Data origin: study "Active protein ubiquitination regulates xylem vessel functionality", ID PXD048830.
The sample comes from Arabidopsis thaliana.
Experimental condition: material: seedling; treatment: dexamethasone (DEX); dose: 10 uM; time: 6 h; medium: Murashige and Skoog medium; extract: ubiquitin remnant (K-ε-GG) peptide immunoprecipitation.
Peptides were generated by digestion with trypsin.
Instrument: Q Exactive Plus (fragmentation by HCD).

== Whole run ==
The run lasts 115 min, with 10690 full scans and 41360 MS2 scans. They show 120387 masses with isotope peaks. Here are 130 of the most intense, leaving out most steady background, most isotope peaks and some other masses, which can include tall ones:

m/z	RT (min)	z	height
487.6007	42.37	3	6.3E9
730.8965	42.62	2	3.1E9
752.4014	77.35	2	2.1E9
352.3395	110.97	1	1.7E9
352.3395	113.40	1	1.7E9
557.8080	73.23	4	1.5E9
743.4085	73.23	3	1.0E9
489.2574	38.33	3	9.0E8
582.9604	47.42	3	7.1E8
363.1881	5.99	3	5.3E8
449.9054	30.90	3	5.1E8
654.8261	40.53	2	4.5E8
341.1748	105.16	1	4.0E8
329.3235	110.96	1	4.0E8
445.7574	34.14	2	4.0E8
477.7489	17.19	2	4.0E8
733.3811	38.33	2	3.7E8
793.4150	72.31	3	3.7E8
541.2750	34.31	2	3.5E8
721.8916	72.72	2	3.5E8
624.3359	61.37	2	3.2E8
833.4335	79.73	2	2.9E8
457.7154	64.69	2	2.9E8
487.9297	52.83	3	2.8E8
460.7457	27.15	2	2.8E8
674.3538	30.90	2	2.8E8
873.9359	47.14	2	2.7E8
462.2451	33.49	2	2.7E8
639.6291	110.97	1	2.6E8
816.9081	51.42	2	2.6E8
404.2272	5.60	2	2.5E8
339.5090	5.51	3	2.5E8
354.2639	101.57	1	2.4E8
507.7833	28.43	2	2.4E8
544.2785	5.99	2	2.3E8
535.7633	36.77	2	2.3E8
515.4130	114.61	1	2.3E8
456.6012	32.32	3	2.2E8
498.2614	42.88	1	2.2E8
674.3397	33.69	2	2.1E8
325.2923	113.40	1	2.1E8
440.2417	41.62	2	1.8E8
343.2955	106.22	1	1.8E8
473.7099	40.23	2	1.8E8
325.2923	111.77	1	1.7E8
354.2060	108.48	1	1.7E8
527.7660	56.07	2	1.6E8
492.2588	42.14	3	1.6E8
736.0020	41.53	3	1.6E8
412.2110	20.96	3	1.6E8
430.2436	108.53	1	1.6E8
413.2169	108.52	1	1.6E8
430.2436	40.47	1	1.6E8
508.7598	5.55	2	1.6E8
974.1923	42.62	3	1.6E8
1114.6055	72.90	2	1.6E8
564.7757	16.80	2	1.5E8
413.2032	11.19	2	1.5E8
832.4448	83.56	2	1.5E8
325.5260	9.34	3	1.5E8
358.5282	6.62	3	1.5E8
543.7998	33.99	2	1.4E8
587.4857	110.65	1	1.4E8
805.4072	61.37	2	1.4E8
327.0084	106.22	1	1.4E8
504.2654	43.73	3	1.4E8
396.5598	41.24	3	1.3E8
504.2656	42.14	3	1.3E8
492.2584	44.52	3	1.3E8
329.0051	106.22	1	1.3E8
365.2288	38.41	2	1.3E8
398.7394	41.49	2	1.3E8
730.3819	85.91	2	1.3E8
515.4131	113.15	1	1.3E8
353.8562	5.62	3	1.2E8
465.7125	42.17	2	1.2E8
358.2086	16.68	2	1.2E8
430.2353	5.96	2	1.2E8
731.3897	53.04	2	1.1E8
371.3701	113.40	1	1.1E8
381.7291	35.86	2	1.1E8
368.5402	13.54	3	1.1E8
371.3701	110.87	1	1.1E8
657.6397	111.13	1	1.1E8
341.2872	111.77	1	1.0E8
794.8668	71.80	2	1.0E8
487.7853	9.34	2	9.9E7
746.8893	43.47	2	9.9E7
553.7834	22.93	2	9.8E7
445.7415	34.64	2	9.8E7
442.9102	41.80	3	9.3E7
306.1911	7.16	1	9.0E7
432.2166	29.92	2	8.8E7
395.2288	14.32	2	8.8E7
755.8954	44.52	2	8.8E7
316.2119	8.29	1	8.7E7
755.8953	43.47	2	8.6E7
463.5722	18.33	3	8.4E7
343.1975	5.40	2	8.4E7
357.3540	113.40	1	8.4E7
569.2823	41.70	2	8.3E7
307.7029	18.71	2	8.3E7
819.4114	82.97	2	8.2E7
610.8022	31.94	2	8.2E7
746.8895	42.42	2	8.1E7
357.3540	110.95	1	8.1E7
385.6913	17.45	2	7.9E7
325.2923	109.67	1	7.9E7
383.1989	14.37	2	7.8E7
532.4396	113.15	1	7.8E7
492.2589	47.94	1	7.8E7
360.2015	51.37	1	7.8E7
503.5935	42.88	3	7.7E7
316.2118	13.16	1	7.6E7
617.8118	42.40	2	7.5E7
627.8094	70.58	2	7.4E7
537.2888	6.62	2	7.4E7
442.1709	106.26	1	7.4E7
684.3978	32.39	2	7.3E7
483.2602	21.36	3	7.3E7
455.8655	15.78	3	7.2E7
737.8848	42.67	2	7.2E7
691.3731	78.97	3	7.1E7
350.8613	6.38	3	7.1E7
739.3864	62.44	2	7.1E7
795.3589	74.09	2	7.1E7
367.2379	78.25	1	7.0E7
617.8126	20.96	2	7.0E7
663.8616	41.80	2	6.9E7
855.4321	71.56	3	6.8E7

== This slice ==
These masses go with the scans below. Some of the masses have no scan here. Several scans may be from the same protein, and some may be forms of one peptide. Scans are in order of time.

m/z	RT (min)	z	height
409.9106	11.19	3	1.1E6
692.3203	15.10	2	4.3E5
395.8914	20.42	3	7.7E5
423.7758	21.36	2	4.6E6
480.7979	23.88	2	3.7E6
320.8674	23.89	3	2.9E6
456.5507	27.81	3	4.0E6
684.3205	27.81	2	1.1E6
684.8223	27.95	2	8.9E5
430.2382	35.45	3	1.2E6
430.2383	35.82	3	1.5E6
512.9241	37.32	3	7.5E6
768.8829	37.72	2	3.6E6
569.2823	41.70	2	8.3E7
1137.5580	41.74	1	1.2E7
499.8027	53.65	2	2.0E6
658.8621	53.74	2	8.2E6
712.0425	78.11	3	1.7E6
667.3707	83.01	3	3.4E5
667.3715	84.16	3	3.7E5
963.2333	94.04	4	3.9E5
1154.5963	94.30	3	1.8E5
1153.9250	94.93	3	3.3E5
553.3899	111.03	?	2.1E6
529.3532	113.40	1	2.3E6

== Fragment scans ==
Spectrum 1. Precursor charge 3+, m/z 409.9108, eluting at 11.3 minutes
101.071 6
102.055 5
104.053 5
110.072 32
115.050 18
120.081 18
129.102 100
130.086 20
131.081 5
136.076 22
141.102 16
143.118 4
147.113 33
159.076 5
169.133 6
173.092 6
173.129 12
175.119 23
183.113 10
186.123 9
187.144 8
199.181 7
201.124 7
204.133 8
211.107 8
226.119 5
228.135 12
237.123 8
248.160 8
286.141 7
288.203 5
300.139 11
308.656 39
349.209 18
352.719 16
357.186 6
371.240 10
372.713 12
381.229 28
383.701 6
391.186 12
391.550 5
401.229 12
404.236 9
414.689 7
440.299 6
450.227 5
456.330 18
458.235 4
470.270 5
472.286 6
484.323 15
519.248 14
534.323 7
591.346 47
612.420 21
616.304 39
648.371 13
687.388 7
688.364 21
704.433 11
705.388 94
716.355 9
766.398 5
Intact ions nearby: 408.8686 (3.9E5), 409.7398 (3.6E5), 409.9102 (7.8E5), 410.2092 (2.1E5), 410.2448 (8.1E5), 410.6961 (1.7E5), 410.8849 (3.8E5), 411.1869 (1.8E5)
Proposed sequence: RITIKPQTDR
How sure: 99%
Peaks accounted for: 101.07 = immonium Q | 175.12 = y1 | 186.12 = b3^2+ | 300.14 = y5-NH3^2+ | 308.66 = y5^2+ | 371.24 = b3 | 404.24 = precursor-NH3^3+ | 456.33 = a4 | 484.32 = b4 | 519.25 = y4 | 612.42 = b5 | 616.30 = y5

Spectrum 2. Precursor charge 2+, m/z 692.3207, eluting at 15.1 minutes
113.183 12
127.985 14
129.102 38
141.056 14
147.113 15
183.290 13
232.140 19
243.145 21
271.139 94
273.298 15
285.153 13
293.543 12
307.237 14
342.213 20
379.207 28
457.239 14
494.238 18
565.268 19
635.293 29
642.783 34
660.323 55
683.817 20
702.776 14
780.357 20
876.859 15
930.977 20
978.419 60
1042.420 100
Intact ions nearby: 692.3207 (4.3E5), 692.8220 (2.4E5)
Proposed sequence: VK[GG]DM[Oxidation]SQADFGR
How sure: 99%
Peaks accounted for: 232.14 = y2 | 342.21 = b2 | 379.21 = y3 | 457.24 = b3 | 494.24 = y4 | 565.27 = y5 | 642.78 = y10^2+ | 660.32 = precursor-CH4SO^2+ | 780.36 = y7 | 978.42 = y9-CH4SO | 1042.42 = y9

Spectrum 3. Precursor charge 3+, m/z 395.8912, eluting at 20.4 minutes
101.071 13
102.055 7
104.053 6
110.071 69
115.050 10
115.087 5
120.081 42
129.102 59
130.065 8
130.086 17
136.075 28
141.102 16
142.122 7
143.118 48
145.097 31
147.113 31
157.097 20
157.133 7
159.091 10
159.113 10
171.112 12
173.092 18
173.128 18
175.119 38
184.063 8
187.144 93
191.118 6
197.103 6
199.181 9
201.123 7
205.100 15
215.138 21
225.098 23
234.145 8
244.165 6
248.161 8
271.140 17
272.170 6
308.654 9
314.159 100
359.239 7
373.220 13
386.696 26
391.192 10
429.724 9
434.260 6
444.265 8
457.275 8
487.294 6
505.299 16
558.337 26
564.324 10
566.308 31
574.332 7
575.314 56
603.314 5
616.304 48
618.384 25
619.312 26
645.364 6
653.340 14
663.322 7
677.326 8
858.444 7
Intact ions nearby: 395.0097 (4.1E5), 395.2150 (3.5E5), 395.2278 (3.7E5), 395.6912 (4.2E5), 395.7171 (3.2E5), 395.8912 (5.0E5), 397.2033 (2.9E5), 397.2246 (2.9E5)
Against scan 1, this peptide measures about 42.06 Da lighter. The peaks in common include scan 1's y1, y5 and y5^2+.
Proposed sequence: ITIK[GG]PQTDR
How sure: 98%
Peaks accounted for: 101.07 = immonium Q | 175.12 = y1 | 187.14 = a2 | 215.14 = b2 | 308.65 = y5^2+ | 391.19 = y3 | 429.72 = y6^2+ | 616.30 = y5 | 858.44 = y6

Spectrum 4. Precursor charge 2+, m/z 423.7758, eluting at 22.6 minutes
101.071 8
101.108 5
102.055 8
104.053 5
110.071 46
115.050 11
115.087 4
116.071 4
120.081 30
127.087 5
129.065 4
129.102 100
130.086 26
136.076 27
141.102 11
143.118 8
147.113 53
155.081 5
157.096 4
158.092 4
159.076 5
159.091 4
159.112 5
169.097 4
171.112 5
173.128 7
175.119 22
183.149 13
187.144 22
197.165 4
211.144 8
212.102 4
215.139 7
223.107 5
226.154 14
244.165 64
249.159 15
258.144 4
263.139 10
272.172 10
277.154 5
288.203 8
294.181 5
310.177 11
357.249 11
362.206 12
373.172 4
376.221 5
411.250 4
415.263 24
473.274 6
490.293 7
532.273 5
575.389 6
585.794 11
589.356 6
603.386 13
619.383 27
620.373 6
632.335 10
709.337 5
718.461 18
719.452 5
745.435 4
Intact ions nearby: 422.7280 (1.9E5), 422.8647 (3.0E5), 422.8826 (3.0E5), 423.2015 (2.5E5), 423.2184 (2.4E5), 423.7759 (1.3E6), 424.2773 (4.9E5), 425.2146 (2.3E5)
Proposed sequence: KVYVLPK
How sure: 99%
Peaks accounted for: 101.11 = a1 | 129.10 = y1-H2O | 130.09 = y1-NH3 | 136.08 = immonium Y | 147.11 = y1 | 211.14 = b2-NH3 | 226.15 = y2-H2O | 244.17 = y2 | 357.25 = y3 | 362.21 = int VYV | 376.22 = int YVL | 415.26 = precursor-NH3^2+ | 473.27 = b4-NH3 | 575.39 = a5 | 603.39 = b5 | 619.38 = y5

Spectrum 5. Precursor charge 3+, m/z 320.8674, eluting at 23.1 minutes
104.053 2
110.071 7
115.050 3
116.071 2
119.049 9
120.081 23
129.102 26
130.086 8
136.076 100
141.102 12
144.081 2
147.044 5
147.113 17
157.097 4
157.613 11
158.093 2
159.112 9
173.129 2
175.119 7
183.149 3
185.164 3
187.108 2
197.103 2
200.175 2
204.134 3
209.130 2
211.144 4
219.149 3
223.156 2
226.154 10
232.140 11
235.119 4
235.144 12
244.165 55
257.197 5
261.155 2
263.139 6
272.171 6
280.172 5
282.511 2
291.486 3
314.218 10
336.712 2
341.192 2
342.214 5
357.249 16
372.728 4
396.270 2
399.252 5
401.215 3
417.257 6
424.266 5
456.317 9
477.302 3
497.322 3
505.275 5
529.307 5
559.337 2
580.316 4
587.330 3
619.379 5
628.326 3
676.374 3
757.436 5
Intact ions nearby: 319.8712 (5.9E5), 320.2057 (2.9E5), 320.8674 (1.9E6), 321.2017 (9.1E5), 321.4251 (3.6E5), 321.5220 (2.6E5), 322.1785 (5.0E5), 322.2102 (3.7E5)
Relative to scan 4, this peptide measures about 114.04 Da heavier. Shared peaks include that scan's y1, y2, y3 and y5.
Proposed sequence: K[GG]VYVLPK
How sure: 99%
Peaks accounted for: 129.10 = y1-H2O | 130.09 = y1-NH3 | 136.08 = immonium Y | 147.11 = y1 | 183.15 = int LP-CO | 211.14 = int LP | 226.15 = y2-H2O | 235.14 = int VY-CO | 244.17 = y2 | 263.14 = int VY | 314.22 = a2 | 342.21 = b2 | 357.25 = y3 | 456.32 = y4 | 505.28 = b3 | 619.38 = y5

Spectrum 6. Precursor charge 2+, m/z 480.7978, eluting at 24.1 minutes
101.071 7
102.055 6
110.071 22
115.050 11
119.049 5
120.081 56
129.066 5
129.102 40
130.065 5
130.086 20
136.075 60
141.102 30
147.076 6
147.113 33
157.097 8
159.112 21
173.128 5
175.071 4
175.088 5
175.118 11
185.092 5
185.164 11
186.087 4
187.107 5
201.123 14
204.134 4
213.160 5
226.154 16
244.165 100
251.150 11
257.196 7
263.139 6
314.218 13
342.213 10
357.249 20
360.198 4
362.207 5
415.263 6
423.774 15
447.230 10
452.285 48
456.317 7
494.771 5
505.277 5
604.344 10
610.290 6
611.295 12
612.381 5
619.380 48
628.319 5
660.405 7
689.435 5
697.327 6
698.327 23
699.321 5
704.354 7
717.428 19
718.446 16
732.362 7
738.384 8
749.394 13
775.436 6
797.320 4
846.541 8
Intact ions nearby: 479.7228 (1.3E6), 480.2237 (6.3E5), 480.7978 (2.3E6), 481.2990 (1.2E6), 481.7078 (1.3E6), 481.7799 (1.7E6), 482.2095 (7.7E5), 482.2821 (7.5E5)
Same neutral mass as scan 5, in a different charge state. Recurring here: scan 5's b2, b3, y1, y2, y3, y4 and y5.
Proposed sequence: K[GG]VYVLPK
How sure: 99%
Peaks accounted for: 129.10 = y1-H2O | 130.09 = y1-NH3 | 136.08 = immonium Y | 147.11 = y1 | 226.15 = y2-H2O | 244.17 = y2 | 314.22 = a2 | 342.21 = b2 | 357.25 = y3 | 362.21 = int VYV | 456.32 = y4 | 505.28 = b3 | 604.34 = b4 | 619.38 = y5 | 689.44 = a5 | 717.43 = b5 | 718.45 = y6

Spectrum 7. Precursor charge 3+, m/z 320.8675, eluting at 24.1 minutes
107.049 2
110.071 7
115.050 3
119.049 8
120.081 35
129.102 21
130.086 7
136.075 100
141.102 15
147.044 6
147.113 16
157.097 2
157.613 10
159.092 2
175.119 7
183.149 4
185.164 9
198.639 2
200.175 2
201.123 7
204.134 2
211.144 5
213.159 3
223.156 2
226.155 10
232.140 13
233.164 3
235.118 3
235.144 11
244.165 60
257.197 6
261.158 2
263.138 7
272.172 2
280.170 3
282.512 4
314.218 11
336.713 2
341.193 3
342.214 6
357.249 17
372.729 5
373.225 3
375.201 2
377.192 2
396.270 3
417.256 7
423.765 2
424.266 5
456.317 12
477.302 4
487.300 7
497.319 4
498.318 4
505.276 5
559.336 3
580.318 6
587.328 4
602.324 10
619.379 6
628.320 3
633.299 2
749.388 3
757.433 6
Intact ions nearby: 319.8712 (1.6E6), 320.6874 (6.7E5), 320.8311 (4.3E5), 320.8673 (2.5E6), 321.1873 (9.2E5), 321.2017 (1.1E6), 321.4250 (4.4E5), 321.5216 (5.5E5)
Same precursor as scan 5. Shared peaks include that scan's b2, b3, y1, y2, y3, y4 and y5.
Proposed sequence: K[GG]VYVLPK
How sure: 99%
Peaks accounted for: 129.10 = y1-H2O | 130.09 = y1-NH3 | 136.08 = immonium Y | 147.11 = y1 | 183.15 = int LP-CO | 185.16 = int VL-CO | 211.14 = int LP | 213.16 = int VL | 226.16 = y2-H2O | 235.14 = int VY-CO | 244.17 = y2 | 263.14 = int VY | 314.22 = a2 | 342.21 = b2 | 357.25 = y3 | 456.32 = y4 | 505.28 = b3 | 619.38 = y5

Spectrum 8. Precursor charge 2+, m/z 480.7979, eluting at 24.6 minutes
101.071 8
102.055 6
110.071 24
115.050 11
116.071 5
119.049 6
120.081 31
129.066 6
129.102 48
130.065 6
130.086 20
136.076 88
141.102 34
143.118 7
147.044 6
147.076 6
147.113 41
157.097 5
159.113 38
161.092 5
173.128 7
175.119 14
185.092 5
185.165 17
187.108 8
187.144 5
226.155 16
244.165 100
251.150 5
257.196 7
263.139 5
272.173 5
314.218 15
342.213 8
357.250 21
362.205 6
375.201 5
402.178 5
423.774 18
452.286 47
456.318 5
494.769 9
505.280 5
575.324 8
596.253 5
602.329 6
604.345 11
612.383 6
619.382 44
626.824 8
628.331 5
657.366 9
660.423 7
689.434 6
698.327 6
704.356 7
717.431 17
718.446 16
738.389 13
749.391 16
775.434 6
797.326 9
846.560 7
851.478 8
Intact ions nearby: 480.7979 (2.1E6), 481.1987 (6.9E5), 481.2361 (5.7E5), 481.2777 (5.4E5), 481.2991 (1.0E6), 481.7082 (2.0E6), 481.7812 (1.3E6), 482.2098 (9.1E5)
Same precursor as scan 6. Shared peaks include scan 6's b4, b5, y1, y2, y3, y4, y5 and y6.
Proposed sequence: K[GG]VYVLPK
How sure: 99%
Peaks accounted for: 129.10 = y1-H2O | 130.09 = y1-NH3 | 136.08 = immonium Y | 147.11 = y1 | 226.16 = y2-H2O | 244.17 = y2 | 263.14 = int VY | 314.22 = a2 | 342.21 = b2 | 357.25 = y3 | 362.21 = int VYV | 456.32 = y4 | 505.28 = b3 | 604.35 = b4 | 619.38 = y5 | 689.43 = a5 | 717.43 = b5 | 718.45 = y6

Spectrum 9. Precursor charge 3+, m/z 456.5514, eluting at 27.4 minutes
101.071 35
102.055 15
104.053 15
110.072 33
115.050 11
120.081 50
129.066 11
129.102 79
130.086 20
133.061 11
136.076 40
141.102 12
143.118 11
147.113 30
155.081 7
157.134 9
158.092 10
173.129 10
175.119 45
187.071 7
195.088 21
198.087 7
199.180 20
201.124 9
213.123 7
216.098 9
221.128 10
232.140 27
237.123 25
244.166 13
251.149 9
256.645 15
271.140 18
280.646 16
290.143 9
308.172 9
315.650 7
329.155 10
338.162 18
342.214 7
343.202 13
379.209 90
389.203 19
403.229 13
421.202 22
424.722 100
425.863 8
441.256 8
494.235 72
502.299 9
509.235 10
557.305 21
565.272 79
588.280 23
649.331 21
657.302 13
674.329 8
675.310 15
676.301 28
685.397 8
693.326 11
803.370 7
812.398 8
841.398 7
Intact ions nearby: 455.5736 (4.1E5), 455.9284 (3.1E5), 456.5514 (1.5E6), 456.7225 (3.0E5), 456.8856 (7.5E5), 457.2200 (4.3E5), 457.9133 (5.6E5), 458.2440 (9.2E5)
Compared with scan 2, the neutral mass is about 15.99 Da lighter. Recurring here: scan 2's b2, y2, y3, y4 and y5.
Proposed sequence: VK[GG]DMSQADFGR
How sure: 99%
Peaks accounted for: 101.07 = immonium Q | 104.05 = immonium M | 120.08 = immonium F | 158.09 = y1-NH3 | 175.12 = y1 | 232.14 = y2 | 329.16 = b5-H2O^2+ | 338.16 = b5^2+ | 342.21 = b2 | 379.21 = y3 | 494.24 = y4 | 565.27 = y5 | 588.28 = b4 | 657.30 = b5-H2O | 675.31 = b5 | 676.30 = y6-NH3 | 693.33 = y6 | 803.37 = b6

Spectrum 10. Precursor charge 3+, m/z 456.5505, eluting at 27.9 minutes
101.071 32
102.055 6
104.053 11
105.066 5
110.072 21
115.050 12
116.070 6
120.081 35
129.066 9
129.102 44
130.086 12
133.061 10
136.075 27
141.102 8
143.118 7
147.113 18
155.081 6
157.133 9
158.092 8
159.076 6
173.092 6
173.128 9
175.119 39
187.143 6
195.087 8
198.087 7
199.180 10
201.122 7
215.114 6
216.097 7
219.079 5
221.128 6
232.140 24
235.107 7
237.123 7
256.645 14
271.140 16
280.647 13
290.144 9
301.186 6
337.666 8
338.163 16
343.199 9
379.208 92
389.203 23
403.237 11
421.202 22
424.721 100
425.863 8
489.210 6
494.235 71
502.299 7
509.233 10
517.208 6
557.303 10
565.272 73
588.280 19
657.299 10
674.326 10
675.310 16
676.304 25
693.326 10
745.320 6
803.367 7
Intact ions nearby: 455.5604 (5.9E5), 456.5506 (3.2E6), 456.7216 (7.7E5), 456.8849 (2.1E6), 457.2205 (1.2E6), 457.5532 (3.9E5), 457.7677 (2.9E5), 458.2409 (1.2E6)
Same precursor as scan 9. The peaks in common include scan 9's b5^2+, b6, y1, y2, y3, y4, y5 and y6.
Proposed sequence: VK[GG]DMSQADFGR
How sure: 99%
Peaks accounted for: 101.07 = immonium Q | 104.05 = immonium M | 120.08 = immonium F | 158.09 = y1-NH3 | 175.12 = y1 | 198.09 = int SQ-H2O | 215.11 = y2-NH3 | 216.10 = int SQ | 219.08 = int MS | 232.14 = y2 | 338.16 = b5^2+ | 379.21 = y3 | 489.21 = int K[GG]DM | 494.24 = y4 | 565.27 = y5 | 588.28 = b4 | 657.30 = b5-H2O | 675.31 = b5 | 676.30 = y6-NH3 | 693.33 = y6 | 803.37 = b6

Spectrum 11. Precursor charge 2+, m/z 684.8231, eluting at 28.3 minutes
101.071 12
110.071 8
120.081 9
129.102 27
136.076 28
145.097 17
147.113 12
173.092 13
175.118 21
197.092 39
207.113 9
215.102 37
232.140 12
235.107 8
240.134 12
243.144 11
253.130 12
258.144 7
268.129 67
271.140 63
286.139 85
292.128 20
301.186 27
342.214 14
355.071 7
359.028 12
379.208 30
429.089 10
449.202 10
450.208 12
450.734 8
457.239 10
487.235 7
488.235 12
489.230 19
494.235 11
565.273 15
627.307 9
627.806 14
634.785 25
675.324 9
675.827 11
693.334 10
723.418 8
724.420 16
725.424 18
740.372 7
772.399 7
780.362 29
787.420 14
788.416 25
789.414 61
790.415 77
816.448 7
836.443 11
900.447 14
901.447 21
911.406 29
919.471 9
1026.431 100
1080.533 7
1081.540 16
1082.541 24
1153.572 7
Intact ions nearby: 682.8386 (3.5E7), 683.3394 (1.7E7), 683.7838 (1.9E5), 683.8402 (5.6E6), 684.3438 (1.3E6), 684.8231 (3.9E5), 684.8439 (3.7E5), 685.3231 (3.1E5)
Proposed sequence: VK[GG]DMSQADFGR isolated at M+1
How sure: 99%
Peaks accounted for: 101.07 = immonium Q | 120.08 = immonium F | 175.12 = y1 | 232.14 = y2 | 342.21 = b2 | 379.21 = y3 | 457.24 = b3 | 494.24 = y4 | 565.27 = y5 | 634.79 = y10^2+ | 693.33 = y6 | 780.36 = y7 | 911.41 = y8 | 1026.43 = y9

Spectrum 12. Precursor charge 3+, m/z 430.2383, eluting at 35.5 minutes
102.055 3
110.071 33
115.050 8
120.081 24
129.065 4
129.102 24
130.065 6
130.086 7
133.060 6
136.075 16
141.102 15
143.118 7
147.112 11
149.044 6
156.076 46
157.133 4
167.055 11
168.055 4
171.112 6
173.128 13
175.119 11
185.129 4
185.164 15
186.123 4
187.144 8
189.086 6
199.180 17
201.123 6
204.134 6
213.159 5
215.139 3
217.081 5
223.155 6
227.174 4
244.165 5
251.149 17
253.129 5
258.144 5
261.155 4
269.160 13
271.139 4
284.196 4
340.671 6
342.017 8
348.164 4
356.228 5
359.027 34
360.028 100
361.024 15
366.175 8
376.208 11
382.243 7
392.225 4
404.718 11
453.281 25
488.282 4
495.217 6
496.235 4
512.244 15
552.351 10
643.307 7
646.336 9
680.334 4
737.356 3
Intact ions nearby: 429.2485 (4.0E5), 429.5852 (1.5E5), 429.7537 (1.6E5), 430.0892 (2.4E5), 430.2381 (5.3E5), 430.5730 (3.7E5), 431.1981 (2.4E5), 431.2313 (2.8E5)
Proposed sequence: HLDEK[GG]VALLH
How sure: 99%
Peaks accounted for: 102.06 = immonium E | 110.07 = immonium H | 156.08 = y1 | 223.16 = a2 | 251.15 = b2 | 269.16 = y2 | 284.20 = int VAL | 348.16 = b3-H2O | 366.18 = b3 | 382.24 = y3 | 453.28 = y4 | 495.22 = b4 | 552.35 = y5 | 737.36 = b5

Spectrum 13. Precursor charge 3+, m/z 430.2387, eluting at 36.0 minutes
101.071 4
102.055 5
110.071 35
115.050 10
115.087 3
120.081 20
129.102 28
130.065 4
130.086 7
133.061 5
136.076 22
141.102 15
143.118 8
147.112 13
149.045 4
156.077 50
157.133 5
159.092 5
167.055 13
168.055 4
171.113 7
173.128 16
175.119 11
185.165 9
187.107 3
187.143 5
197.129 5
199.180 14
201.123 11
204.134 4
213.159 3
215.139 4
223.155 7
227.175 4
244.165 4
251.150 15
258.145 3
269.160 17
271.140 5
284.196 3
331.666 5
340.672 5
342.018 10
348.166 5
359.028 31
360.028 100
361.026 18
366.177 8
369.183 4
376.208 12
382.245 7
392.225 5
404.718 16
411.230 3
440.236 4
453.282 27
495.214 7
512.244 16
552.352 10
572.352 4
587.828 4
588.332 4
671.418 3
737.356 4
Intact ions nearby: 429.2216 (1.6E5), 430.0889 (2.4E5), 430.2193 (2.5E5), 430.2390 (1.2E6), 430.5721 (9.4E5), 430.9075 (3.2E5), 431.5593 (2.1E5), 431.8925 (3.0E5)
Same precursor as scan 12. The peaks in common include that scan's b3, b4, b5, y1, y2, y3, y4 and y5.
Proposed sequence: HLDEK[GG]VALLH
How sure: 99%
Peaks accounted for: 102.06 = immonium E | 110.07 = immonium H | 156.08 = y1 | 223.16 = a2 | 251.15 = b2 | 269.16 = y2 | 284.20 = int VAL | 348.17 = b3-H2O | 366.18 = b3 | 369.18 = b5^2+ | 382.25 = y3 | 453.28 = y4 | 495.21 = b4 | 552.35 = y5 | 737.36 = b5

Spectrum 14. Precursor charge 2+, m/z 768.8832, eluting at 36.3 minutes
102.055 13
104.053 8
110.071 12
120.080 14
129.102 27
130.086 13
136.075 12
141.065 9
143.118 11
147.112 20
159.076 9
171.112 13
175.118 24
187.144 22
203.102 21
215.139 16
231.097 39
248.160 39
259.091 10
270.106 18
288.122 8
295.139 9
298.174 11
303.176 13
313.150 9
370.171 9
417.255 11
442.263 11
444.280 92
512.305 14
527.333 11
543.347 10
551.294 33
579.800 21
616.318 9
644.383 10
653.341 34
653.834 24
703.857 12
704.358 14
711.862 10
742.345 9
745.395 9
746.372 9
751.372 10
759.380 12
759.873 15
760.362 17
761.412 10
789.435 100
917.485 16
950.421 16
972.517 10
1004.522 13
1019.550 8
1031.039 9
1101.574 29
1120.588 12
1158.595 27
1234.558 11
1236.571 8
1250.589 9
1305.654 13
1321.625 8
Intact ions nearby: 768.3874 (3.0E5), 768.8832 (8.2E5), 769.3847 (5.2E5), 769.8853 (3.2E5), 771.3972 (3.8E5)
Proposed sequence: TEFGPSQPFK[GG]GAR isolated at M+1
How sure: 99%
Peaks accounted for: 102.06 = immonium E | 120.08 = immonium F | 175.12 = y1 | 203.10 = a2 | 231.10 = b2 | 295.14 = int PSQ-H2O | 303.18 = y3 | 313.15 = int PSQ | 370.17 = int GPSQ | 551.29 = y9^2+ | 579.80 = y10^2+ | 653.34 = y11^2+ | 759.38 = precursor-H2O^2+ | 759.87 = precursor-NH3^2+ | 789.44 = y6 | 917.49 = y7 | 1004.52 = y8 | 1101.57 = y9 | 1158.60 = y10 | 1305.65 = y11

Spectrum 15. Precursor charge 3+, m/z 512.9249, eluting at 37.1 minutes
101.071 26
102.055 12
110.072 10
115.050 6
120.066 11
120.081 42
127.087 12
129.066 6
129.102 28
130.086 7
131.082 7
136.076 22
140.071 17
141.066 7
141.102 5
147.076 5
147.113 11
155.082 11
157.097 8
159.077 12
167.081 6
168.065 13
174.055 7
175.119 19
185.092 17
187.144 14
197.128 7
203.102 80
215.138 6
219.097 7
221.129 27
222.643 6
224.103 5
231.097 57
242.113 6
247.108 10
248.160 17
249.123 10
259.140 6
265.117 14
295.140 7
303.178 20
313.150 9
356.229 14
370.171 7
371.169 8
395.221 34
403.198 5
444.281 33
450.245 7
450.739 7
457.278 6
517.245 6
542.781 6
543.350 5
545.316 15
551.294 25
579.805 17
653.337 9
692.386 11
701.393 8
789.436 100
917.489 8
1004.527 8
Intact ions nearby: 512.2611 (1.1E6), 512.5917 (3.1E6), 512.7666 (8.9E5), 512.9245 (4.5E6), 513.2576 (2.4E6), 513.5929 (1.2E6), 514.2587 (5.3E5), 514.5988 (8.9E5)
Proposed sequence: TEFGPSQPFK[GG]GAR isolated at M+1
How sure: 99%
Peaks accounted for: 101.07 = immonium Q | 102.06 = immonium E | 120.08 = immonium F | 127.09 = int GP-CO | 129.07 = int GA | 155.08 = int GP | 157.10 = int PS-CO | 167.08 = int PS-H2O | 175.12 = y1 | 185.09 = int PS | 203.10 = a2 | 224.10 = int GPS-H2O | 231.10 = b2 | 242.11 = int GPS | 295.14 = int PSQ-H2O | 303.18 = y3 | 313.15 = int PSQ | 370.17 = int GPSQ | 395.22 = y6^2+ | 450.74 = y7-NH3^2+ | 542.78 = y9-NH3^2+ | 545.32 = y4 | 551.29 = y9^2+ | 579.81 = y10^2+ | 653.34 = y11^2+ | 692.39 = y5 | 789.44 = y6 | 917.49 = y7 | 1004.53 = y8

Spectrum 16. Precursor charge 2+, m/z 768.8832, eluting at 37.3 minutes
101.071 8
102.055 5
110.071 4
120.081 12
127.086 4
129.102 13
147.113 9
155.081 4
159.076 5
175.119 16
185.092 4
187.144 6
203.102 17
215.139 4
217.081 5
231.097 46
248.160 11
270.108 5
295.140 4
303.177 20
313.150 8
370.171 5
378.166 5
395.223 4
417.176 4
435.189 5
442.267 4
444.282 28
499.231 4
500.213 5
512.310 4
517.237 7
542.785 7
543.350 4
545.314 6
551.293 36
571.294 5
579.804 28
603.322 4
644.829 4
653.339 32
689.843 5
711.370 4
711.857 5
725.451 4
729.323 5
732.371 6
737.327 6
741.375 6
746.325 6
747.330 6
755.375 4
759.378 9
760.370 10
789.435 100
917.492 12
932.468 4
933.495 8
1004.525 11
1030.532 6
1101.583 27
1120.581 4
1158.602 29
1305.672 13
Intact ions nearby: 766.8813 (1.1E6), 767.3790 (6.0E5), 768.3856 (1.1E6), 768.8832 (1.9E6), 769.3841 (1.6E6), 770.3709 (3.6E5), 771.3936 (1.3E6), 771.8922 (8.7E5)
Proposed sequence: TEFGPSQPFK[GG]GAR isolated at M+1
How sure: 99%
Peaks accounted for: 101.07 = immonium Q | 102.06 = immonium E | 120.08 = immonium F | 127.09 = int GP-CO | 155.08 = int GP | 175.12 = y1 | 185.09 = int PS | 203.10 = a2 | 231.10 = b2 | 295.14 = int PSQ-H2O | 303.18 = y3 | 313.15 = int PSQ | 370.17 = int GPSQ | 378.17 = b3 | 395.22 = y6^2+ | 417.18 = b4-H2O | 435.19 = b4 | 542.79 = y9-NH3^2+ | 545.31 = y4 | 551.29 = y9^2+ | 571.29 = y10-NH3^2+ | 579.80 = y10^2+ | 644.83 = y11-NH3^2+ | 653.34 = y11^2+ | 729.32 = b7-H2O | 747.33 = b7 | 759.38 = precursor-H2O^2+ | 789.44 = y6 | 917.49 = y7 | 1004.53 = y8 | 1101.58 = y9 | 1158.60 = y10 | 1305.67 = y11

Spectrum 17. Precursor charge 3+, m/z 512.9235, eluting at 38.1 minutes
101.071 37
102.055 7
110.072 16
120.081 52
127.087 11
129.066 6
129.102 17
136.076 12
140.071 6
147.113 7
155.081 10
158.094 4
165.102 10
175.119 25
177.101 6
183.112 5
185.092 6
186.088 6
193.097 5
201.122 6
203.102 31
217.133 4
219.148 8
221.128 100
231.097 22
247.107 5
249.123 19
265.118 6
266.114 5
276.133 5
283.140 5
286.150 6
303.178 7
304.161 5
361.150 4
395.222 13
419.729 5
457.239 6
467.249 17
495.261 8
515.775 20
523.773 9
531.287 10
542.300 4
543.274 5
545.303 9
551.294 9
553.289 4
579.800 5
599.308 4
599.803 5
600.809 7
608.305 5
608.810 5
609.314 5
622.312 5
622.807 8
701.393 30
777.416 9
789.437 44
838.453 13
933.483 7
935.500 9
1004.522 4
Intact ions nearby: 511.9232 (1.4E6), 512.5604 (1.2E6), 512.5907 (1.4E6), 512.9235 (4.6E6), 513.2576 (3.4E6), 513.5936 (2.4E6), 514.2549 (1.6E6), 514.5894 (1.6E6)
Proposed sequence: TEFGPSQPFK[GG]GAR isolated at M+1
How sure: 99%
Peaks accounted for: 101.07 = immonium Q | 102.06 = immonium E | 120.08 = immonium F | 158.09 = y1-NH3 | 175.12 = y1 | 203.10 = a2 | 231.10 = b2 | 286.15 = y3-NH3 | 303.18 = y3 | 395.22 = y6^2+ | 551.29 = y9^2+ | 579.80 = y10^2+ | 789.44 = y6 | 1004.52 = y8

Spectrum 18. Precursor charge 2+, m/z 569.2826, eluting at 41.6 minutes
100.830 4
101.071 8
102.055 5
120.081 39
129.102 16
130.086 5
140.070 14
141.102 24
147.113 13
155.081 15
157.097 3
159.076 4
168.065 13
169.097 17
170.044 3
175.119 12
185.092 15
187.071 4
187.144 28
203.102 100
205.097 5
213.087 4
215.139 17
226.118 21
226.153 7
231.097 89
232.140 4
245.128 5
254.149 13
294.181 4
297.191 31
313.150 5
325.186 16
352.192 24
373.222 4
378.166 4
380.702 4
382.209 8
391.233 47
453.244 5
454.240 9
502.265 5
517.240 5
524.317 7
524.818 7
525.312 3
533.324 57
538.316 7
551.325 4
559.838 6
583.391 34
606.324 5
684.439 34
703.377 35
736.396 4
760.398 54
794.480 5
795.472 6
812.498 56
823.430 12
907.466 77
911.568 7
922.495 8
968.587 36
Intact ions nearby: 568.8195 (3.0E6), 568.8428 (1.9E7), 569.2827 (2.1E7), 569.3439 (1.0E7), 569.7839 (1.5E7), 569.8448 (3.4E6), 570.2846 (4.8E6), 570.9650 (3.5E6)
Proposed sequence: TEFGPSQPFK
How sure: 99%
Peaks accounted for: 101.07 = immonium Q | 102.06 = immonium E | 120.08 = immonium F | 129.10 = y1-H2O | 130.09 = y1-NH3 | 147.11 = y1 | 155.08 = int GP | 157.10 = int PS-CO | 185.09 = int PS | 203.10 = a2 | 205.10 = int FG | 213.09 = b2-H2O | 231.10 = b2 | 245.13 = int PF | 294.18 = y2 | 313.15 = int PSQ | 352.19 = y6^2+ | 373.22 = y3-H2O | 378.17 = b3 | 380.70 = y7^2+ | 391.23 = y3 | 454.24 = y8^2+ | 502.27 = y4-NH3 | 606.32 = y5 | 703.38 = y6 | 760.40 = y7 | 907.47 = y8
Probably mixed in: APGVQTPVIVR [z=2] - 169.10 = b2 | 175.12 = y1 | 226.12 = b3 | 325.19 = b4 | 453.24 = b5 | 583.39 = y5 | 684.44 = y6 | 812.50 = y7 | 911.57 = y8 | 968.59 = y9

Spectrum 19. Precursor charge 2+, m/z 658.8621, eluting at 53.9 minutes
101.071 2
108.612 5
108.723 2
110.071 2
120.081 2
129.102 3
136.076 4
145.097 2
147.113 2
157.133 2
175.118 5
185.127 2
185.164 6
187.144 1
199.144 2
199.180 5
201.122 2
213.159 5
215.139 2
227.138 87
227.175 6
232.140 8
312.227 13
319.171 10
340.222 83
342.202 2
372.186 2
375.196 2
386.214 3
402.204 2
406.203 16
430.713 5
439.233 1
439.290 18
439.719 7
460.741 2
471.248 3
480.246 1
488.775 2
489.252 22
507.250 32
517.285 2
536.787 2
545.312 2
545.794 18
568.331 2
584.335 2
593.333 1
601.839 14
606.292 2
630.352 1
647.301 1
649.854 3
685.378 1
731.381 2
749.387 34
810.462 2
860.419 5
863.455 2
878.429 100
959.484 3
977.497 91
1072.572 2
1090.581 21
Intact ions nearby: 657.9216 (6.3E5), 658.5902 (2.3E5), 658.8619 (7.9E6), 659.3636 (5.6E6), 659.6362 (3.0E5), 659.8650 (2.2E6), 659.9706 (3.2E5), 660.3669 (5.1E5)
Proposed sequence: [Acetyl]-ALLVEK[GG]TSSGR
How sure: 99%
Peaks accounted for: 175.12 = y1 | 185.16 = int LV-CO | 199.14 = a2 | 199.18 = int LL-CO | 213.16 = int LV | 227.14 = b2 | 227.18 = int LL | 232.14 = y2 | 312.23 = a3 | 319.17 = y3 | 340.22 = b3 | 342.20 = int LVE | 372.19 = int EK[GG] | 375.20 = y6^2+ | 406.20 = y4 | 430.71 = y7-H2O^2+ | 439.29 = b4 | 439.72 = y7^2+ | 480.25 = y8-H2O^2+ | 489.25 = y8^2+ | 507.25 = y5 | 536.79 = y9-H2O^2+ | 545.79 = y9^2+ | 568.33 = b5 | 584.34 = int LVEK[GG] | 593.33 = y10-H2O^2+ | 649.85 = precursor-H2O^2+ | 731.38 = y6-H2O | 749.39 = y6 | 810.46 = b6 | 860.42 = y7-H2O | 878.43 = y7 | 959.48 = y8-H2O | 977.50 = y8 | 1072.57 = y9-H2O | 1090.58 = y9

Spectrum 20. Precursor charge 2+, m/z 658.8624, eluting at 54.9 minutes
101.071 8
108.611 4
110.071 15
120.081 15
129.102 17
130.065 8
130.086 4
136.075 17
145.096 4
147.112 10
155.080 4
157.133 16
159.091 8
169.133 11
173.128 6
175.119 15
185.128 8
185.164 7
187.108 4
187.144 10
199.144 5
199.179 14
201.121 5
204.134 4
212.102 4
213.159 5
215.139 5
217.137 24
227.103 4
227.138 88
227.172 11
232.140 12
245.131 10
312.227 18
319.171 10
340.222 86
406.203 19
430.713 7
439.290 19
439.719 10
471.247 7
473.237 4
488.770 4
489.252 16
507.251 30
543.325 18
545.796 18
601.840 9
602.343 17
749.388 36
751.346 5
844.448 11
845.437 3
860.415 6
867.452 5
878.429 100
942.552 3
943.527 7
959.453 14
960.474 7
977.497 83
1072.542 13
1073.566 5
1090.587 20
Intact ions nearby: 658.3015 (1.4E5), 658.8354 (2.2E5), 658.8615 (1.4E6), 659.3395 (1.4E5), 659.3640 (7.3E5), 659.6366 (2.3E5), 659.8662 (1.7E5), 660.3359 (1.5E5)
The same precursor as scan 19. Recurring here: that scan's y5, y6, y7, y7^2+, y8, y8^2+, y9 and y9^2+.
Proposed sequence: [Acetyl]-ALLVEK[GG]TSSGR
How sure: 99%
Peaks accounted for: 175.12 = y1 | 185.16 = int LV-CO | 199.14 = a2 | 213.16 = int LV | 227.14 = b2 | 232.14 = y2 | 312.23 = a3 | 319.17 = y3 | 340.22 = b3 | 406.20 = y4 | 430.71 = y7-H2O^2+ | 439.29 = b4 | 439.72 = y7^2+ | 473.24 = int EK[GG]T | 489.25 = y8^2+ | 507.25 = y5 | 545.80 = y9^2+ | 749.39 = y6 | 860.42 = y7-H2O | 878.43 = y7 | 960.47 = y8-NH3 | 977.50 = y8 | 1090.59 = y9

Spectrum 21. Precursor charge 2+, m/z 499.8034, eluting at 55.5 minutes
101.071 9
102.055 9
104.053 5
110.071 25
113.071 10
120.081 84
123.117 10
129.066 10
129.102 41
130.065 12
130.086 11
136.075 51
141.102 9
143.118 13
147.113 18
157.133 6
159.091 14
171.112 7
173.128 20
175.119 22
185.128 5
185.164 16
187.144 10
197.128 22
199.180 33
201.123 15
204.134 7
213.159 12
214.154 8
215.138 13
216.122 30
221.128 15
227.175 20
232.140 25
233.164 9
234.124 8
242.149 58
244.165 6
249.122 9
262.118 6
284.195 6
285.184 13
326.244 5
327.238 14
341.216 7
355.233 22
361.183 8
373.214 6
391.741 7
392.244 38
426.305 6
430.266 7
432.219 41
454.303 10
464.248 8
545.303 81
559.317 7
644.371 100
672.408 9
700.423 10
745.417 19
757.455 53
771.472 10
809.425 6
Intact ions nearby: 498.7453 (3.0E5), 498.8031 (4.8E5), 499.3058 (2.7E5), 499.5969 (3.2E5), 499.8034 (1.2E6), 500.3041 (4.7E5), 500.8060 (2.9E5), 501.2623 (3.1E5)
Proposed sequence: AGIIVLAEGR
How sure: 99%
Peaks accounted for: 101.07 = a2 | 102.06 = immonium E | 129.07 = b2 | 175.12 = y1 | 214.15 = a3 | 232.14 = y2 | 242.15 = b3 | 284.20 = int GII | 326.24 = int IIV | 327.24 = a4 | 355.23 = b4 | 361.18 = y3 | 426.31 = a5 | 432.22 = y4 | 454.30 = b5 | 545.30 = y5 | 644.37 = y6 | 757.46 = y7

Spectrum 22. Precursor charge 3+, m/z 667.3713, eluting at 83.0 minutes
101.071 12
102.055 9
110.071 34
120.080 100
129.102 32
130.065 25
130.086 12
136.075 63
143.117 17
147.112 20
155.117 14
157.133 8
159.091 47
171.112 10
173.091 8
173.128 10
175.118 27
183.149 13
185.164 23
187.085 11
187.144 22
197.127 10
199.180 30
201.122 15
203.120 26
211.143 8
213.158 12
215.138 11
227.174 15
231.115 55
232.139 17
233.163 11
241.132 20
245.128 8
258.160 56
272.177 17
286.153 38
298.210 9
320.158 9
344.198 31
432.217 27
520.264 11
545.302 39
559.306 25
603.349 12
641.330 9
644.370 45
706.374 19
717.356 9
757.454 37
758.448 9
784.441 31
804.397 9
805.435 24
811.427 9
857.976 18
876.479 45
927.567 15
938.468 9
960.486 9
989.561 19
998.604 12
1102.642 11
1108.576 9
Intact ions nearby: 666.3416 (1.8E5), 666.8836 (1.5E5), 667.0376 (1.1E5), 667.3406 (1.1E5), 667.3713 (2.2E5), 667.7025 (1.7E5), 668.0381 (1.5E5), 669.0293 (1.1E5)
Compared with scan 21, the neutral mass is about 1001.50 Da heavier. The peaks in common include that scan's y1, y2, y4, y5, y6 and y7.
Proposed sequence: WVFPETK[GG]AGIIVLAEGR
How sure: 99%
Peaks accounted for: 102.06 = immonium E | 120.08 = immonium F | 143.12 = int GI-CO | 159.09 = immonium W | 171.11 = int GI | 175.12 = y1 | 185.16 = int IV-CO | 199.18 = int II-CO | 213.16 = int IV | 227.17 = int II | 232.14 = y2 | 245.13 = int FP | 258.16 = a2 | 286.15 = b2 | 344.20 = int VFP | 432.22 = y4 | 545.30 = y5 | 644.37 = y6 | 757.45 = y7 | 784.44 = y14^2+ | 857.98 = y15^2+ | 927.57 = y9 | 998.60 = y10

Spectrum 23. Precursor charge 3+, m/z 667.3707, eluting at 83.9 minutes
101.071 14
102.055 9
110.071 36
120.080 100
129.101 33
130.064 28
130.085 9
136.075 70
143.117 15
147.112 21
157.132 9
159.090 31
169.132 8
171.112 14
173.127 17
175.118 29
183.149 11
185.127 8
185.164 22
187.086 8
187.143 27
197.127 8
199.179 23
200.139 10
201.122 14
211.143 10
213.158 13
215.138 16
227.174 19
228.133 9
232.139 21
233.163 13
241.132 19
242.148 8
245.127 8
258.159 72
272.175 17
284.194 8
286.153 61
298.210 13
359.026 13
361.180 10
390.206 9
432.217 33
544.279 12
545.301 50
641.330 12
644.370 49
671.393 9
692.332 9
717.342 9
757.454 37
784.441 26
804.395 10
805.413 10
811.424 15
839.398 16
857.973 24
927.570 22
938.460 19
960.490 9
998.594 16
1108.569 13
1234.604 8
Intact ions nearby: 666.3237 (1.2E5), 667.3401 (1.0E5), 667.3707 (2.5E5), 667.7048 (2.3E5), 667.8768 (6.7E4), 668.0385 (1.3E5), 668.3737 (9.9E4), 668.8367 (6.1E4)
Same precursor as scan 22. Recurring here: scan 22's y2, y4, y5, y6, y7, y10, y14^2+ and y15^2+.
Proposed sequence: WVFPETK[GG]AGIIVLAEGR
How sure: 99%
Peaks accounted for: 102.06 = immonium E | 120.08 = immonium F | 143.12 = int GI-CO | 157.13 = int LA-CO | 159.09 = immonium W | 171.11 = int GI | 175.12 = y1 | 185.13 = int LA | 185.16 = int IV-CO | 199.18 = int II-CO | 213.16 = int IV | 227.17 = int II | 232.14 = y2 | 242.15 = int AGI | 245.13 = int FP | 258.16 = a2 | 284.19 = int GII | 286.15 = b2 | 361.18 = y3 | 432.22 = y4 | 545.30 = y5 | 644.37 = y6 | 671.39 = y12^2+ | 757.45 = y7 | 784.44 = y14^2+ | 857.97 = y15^2+ | 998.59 = y10

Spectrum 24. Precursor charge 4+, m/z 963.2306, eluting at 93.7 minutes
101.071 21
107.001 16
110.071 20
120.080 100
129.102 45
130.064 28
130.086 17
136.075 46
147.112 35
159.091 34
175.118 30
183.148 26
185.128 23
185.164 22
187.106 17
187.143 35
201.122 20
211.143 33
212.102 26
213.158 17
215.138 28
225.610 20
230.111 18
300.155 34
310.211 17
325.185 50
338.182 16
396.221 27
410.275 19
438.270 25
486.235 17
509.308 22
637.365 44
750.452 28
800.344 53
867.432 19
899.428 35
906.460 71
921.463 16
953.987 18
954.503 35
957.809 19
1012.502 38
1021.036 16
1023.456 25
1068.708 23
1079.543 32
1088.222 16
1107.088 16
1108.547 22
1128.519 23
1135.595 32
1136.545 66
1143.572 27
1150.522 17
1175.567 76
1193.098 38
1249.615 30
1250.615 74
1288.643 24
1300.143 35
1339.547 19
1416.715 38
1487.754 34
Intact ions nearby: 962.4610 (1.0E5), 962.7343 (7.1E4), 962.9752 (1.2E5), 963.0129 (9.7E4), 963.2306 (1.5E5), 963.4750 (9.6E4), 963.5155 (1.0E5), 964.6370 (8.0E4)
Proposed sequence: ALDWGPGGGPDLIVDDGGDATLLIHEGVK[GG]AEEIFEK isolated at M+2
How sure: 90%
Peaks accounted for: 110.07 = immonium H | 120.08 = immonium F | 129.10 = y1-H2O | 130.09 = y1-NH3 | 147.11 = y1 | 159.09 = immonium W | 185.13 = b2 | 212.10 = int GPG | 300.16 = b3 | 486.24 = b4 | 1021.04 = y17^2+ | 1023.46 = b11 | 1107.09 = y19^2+ | 1108.55 = a12 | 1135.60 = y20^2+ | 1136.55 = b12 | 1193.10 = y21^2+ | 1249.62 = b13 | 1250.62 = y22^2+ | 1300.14 = y23^2+

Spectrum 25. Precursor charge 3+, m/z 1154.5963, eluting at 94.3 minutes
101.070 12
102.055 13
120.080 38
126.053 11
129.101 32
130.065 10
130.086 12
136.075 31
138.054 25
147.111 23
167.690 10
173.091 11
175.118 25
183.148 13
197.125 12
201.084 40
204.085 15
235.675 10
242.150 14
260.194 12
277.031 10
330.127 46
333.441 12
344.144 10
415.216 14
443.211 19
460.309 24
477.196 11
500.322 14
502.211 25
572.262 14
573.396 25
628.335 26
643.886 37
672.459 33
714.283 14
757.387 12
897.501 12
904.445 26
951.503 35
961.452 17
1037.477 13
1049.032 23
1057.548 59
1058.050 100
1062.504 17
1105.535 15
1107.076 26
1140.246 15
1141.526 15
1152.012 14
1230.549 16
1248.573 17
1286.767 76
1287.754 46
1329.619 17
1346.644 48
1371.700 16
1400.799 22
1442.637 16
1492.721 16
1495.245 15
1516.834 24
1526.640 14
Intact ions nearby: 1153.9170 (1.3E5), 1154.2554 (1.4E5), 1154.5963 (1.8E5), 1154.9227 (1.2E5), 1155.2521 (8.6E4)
Proposed sequence: AEEIFEK[GG]TGQVPDPTSTDNPEFQIVLSIIK isolated at M+2
How sure: 95%
Peaks accounted for: 101.07 = immonium Q | 102.06 = immonium E | 120.08 = immonium F | 129.10 = y1-H2O | 130.09 = y1-NH3 | 147.11 = y1 | 173.09 = a2 | 197.13 = int VP | 201.08 = b2 | 242.15 = int QI | 260.19 = y2 | 330.13 = b3 | 415.22 = a4 | 443.21 = b4 | 460.31 = y4 | 502.21 = int PTSTD | 572.26 = b5-H2O | 573.40 = y5 | 643.89 = y11^2+ | 672.46 = y6 | 951.50 = y17^2+ | 961.45 = b7 | 1049.03 = y19-NH3^2+ | 1057.55 = y19^2+ | 1058.05 = y19^2+ 13C | 1062.50 = b8 | 1107.08 = y20^2+ | 1230.55 = b10-NH3 | 1286.77 = y11 | 1329.62 = b11-NH3 | 1346.64 = b11 | 1400.80 = y12

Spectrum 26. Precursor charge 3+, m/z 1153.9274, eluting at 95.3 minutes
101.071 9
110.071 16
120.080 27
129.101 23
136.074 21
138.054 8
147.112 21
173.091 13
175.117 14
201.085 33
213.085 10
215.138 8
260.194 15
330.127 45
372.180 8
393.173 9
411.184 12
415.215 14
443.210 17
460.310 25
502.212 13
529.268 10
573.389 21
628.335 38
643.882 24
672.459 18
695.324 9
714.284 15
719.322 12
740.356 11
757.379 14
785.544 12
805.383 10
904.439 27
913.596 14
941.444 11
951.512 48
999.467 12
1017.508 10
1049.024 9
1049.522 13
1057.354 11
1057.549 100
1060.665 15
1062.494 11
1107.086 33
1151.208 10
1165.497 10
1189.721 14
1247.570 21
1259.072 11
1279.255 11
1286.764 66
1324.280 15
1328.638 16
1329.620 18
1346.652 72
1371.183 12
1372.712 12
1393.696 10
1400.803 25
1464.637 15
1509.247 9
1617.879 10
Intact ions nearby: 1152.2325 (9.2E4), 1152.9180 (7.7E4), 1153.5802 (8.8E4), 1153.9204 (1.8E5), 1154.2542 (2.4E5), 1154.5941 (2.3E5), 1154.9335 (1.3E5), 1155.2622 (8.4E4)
Proposed sequence: AEEIFEK[GG]TGQVPDPTSTDNPEFQIVLSIIK
How sure: 99%
Peaks accounted for: 101.07 = immonium Q | 120.08 = immonium F | 129.10 = y1-H2O | 147.11 = y1 | 173.09 = a2 | 201.09 = b2 | 213.09 = int PD | 260.19 = y2 | 330.13 = b3 | 411.18 = int PDPT | 415.22 = a4 | 443.21 = b4 | 460.31 = y4 | 502.21 = int PTSTD | 529.27 = int K[GG]TGQ | 573.39 = y5 | 643.88 = y11^2+ | 672.46 = y6 | 719.32 = b6 | 785.54 = y7 | 913.60 = y8 | 951.51 = y17^2+ | 1049.02 = y19-NH3^2+ | 1049.52 = y19-NH3^2+ 13C | 1057.55 = y19^2+ | 1060.67 = y9 | 1062.49 = b8 | 1107.09 = y20^2+ | 1189.72 = y10 | 1247.57 = b10 | 1286.76 = y11 | 1328.64 = b11-H2O | 1329.62 = b11-NH3 | 1346.65 = b11 | 1371.18 = y24^2+ | 1400.80 = y12 | 1509.25 = y26^2+

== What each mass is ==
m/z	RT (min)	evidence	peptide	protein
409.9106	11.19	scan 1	RITIKPQTDR	SAHH1 (or a close relative)
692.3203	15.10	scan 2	VK[GG]DM[Oxidation]SQADFGR	SAHH1 (or a close relative)
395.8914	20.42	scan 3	ITIK[GG]PQTDR	SAHH1 (or a close relative)
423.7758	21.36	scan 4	KVYVLPK	SAHH1 (or a close relative)
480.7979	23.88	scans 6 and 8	K[GG]VYVLPK	SAHH1 (or a close relative)
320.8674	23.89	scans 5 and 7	K[GG]VYVLPK	SAHH1 (or a close relative)
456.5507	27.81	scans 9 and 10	VK[GG]DMSQADFGR	SAHH1 (or a close relative)
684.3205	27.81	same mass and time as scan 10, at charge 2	VK[GG]DMSQADFGR	SAHH1 (or a close relative)
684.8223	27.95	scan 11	VK[GG]DMSQADFGR isolated at M+1	SAHH1 (or a close relative)
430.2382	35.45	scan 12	HLDEK[GG]VALLH	SAHH1
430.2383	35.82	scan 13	HLDEK[GG]VALLH	SAHH1
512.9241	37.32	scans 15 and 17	TEFGPSQPFK[GG]GAR isolated at M+1	SAHH1
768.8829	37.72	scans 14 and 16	TEFGPSQPFK[GG]GAR isolated at M+1	SAHH1
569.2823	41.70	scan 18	TEFGPSQPFK	SAHH1
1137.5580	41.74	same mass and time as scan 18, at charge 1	TEFGPSQPFK	SAHH1
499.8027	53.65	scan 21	AGIIVLAEGR	SAHH1
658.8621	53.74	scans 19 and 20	[Acetyl]-ALLVEK[GG]TSSGR	SAHH1 (or a close relative)
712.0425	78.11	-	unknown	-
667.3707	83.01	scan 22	WVFPETK[GG]AGIIVLAEGR	SAHH1
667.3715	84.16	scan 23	WVFPETK[GG]AGIIVLAEGR	SAHH1
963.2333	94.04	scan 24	ALDWGPGGGPDLIVDDGGDATLLIHEGVK[GG]AEEIFEK isolated at M+2	SAHH1
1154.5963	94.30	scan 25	AEEIFEK[GG]TGQVPDPTSTDNPEFQIVLSIIK isolated at M+2	SAHH1
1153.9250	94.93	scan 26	AEEIFEK[GG]TGQVPDPTSTDNPEFQIVLSIIK	SAHH1
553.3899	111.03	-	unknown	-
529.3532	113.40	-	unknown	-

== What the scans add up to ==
- Scans 1, 2, 3, 4, 5, 6, 7, 8, 9, 10, 11, 12, 13, 14, 15, 16, 17, 18, 19, 20, 21, 22, 23, 24, 25 and 26: 12 peptides of Adenosylhomocysteinase 1 (SAHH1, O23255). These scans cover residues 2-12, 16-26, 44-56, 124-182, 368-394 and 435-451 of its 485 residues. 5 of the peptides could also come from a close relative.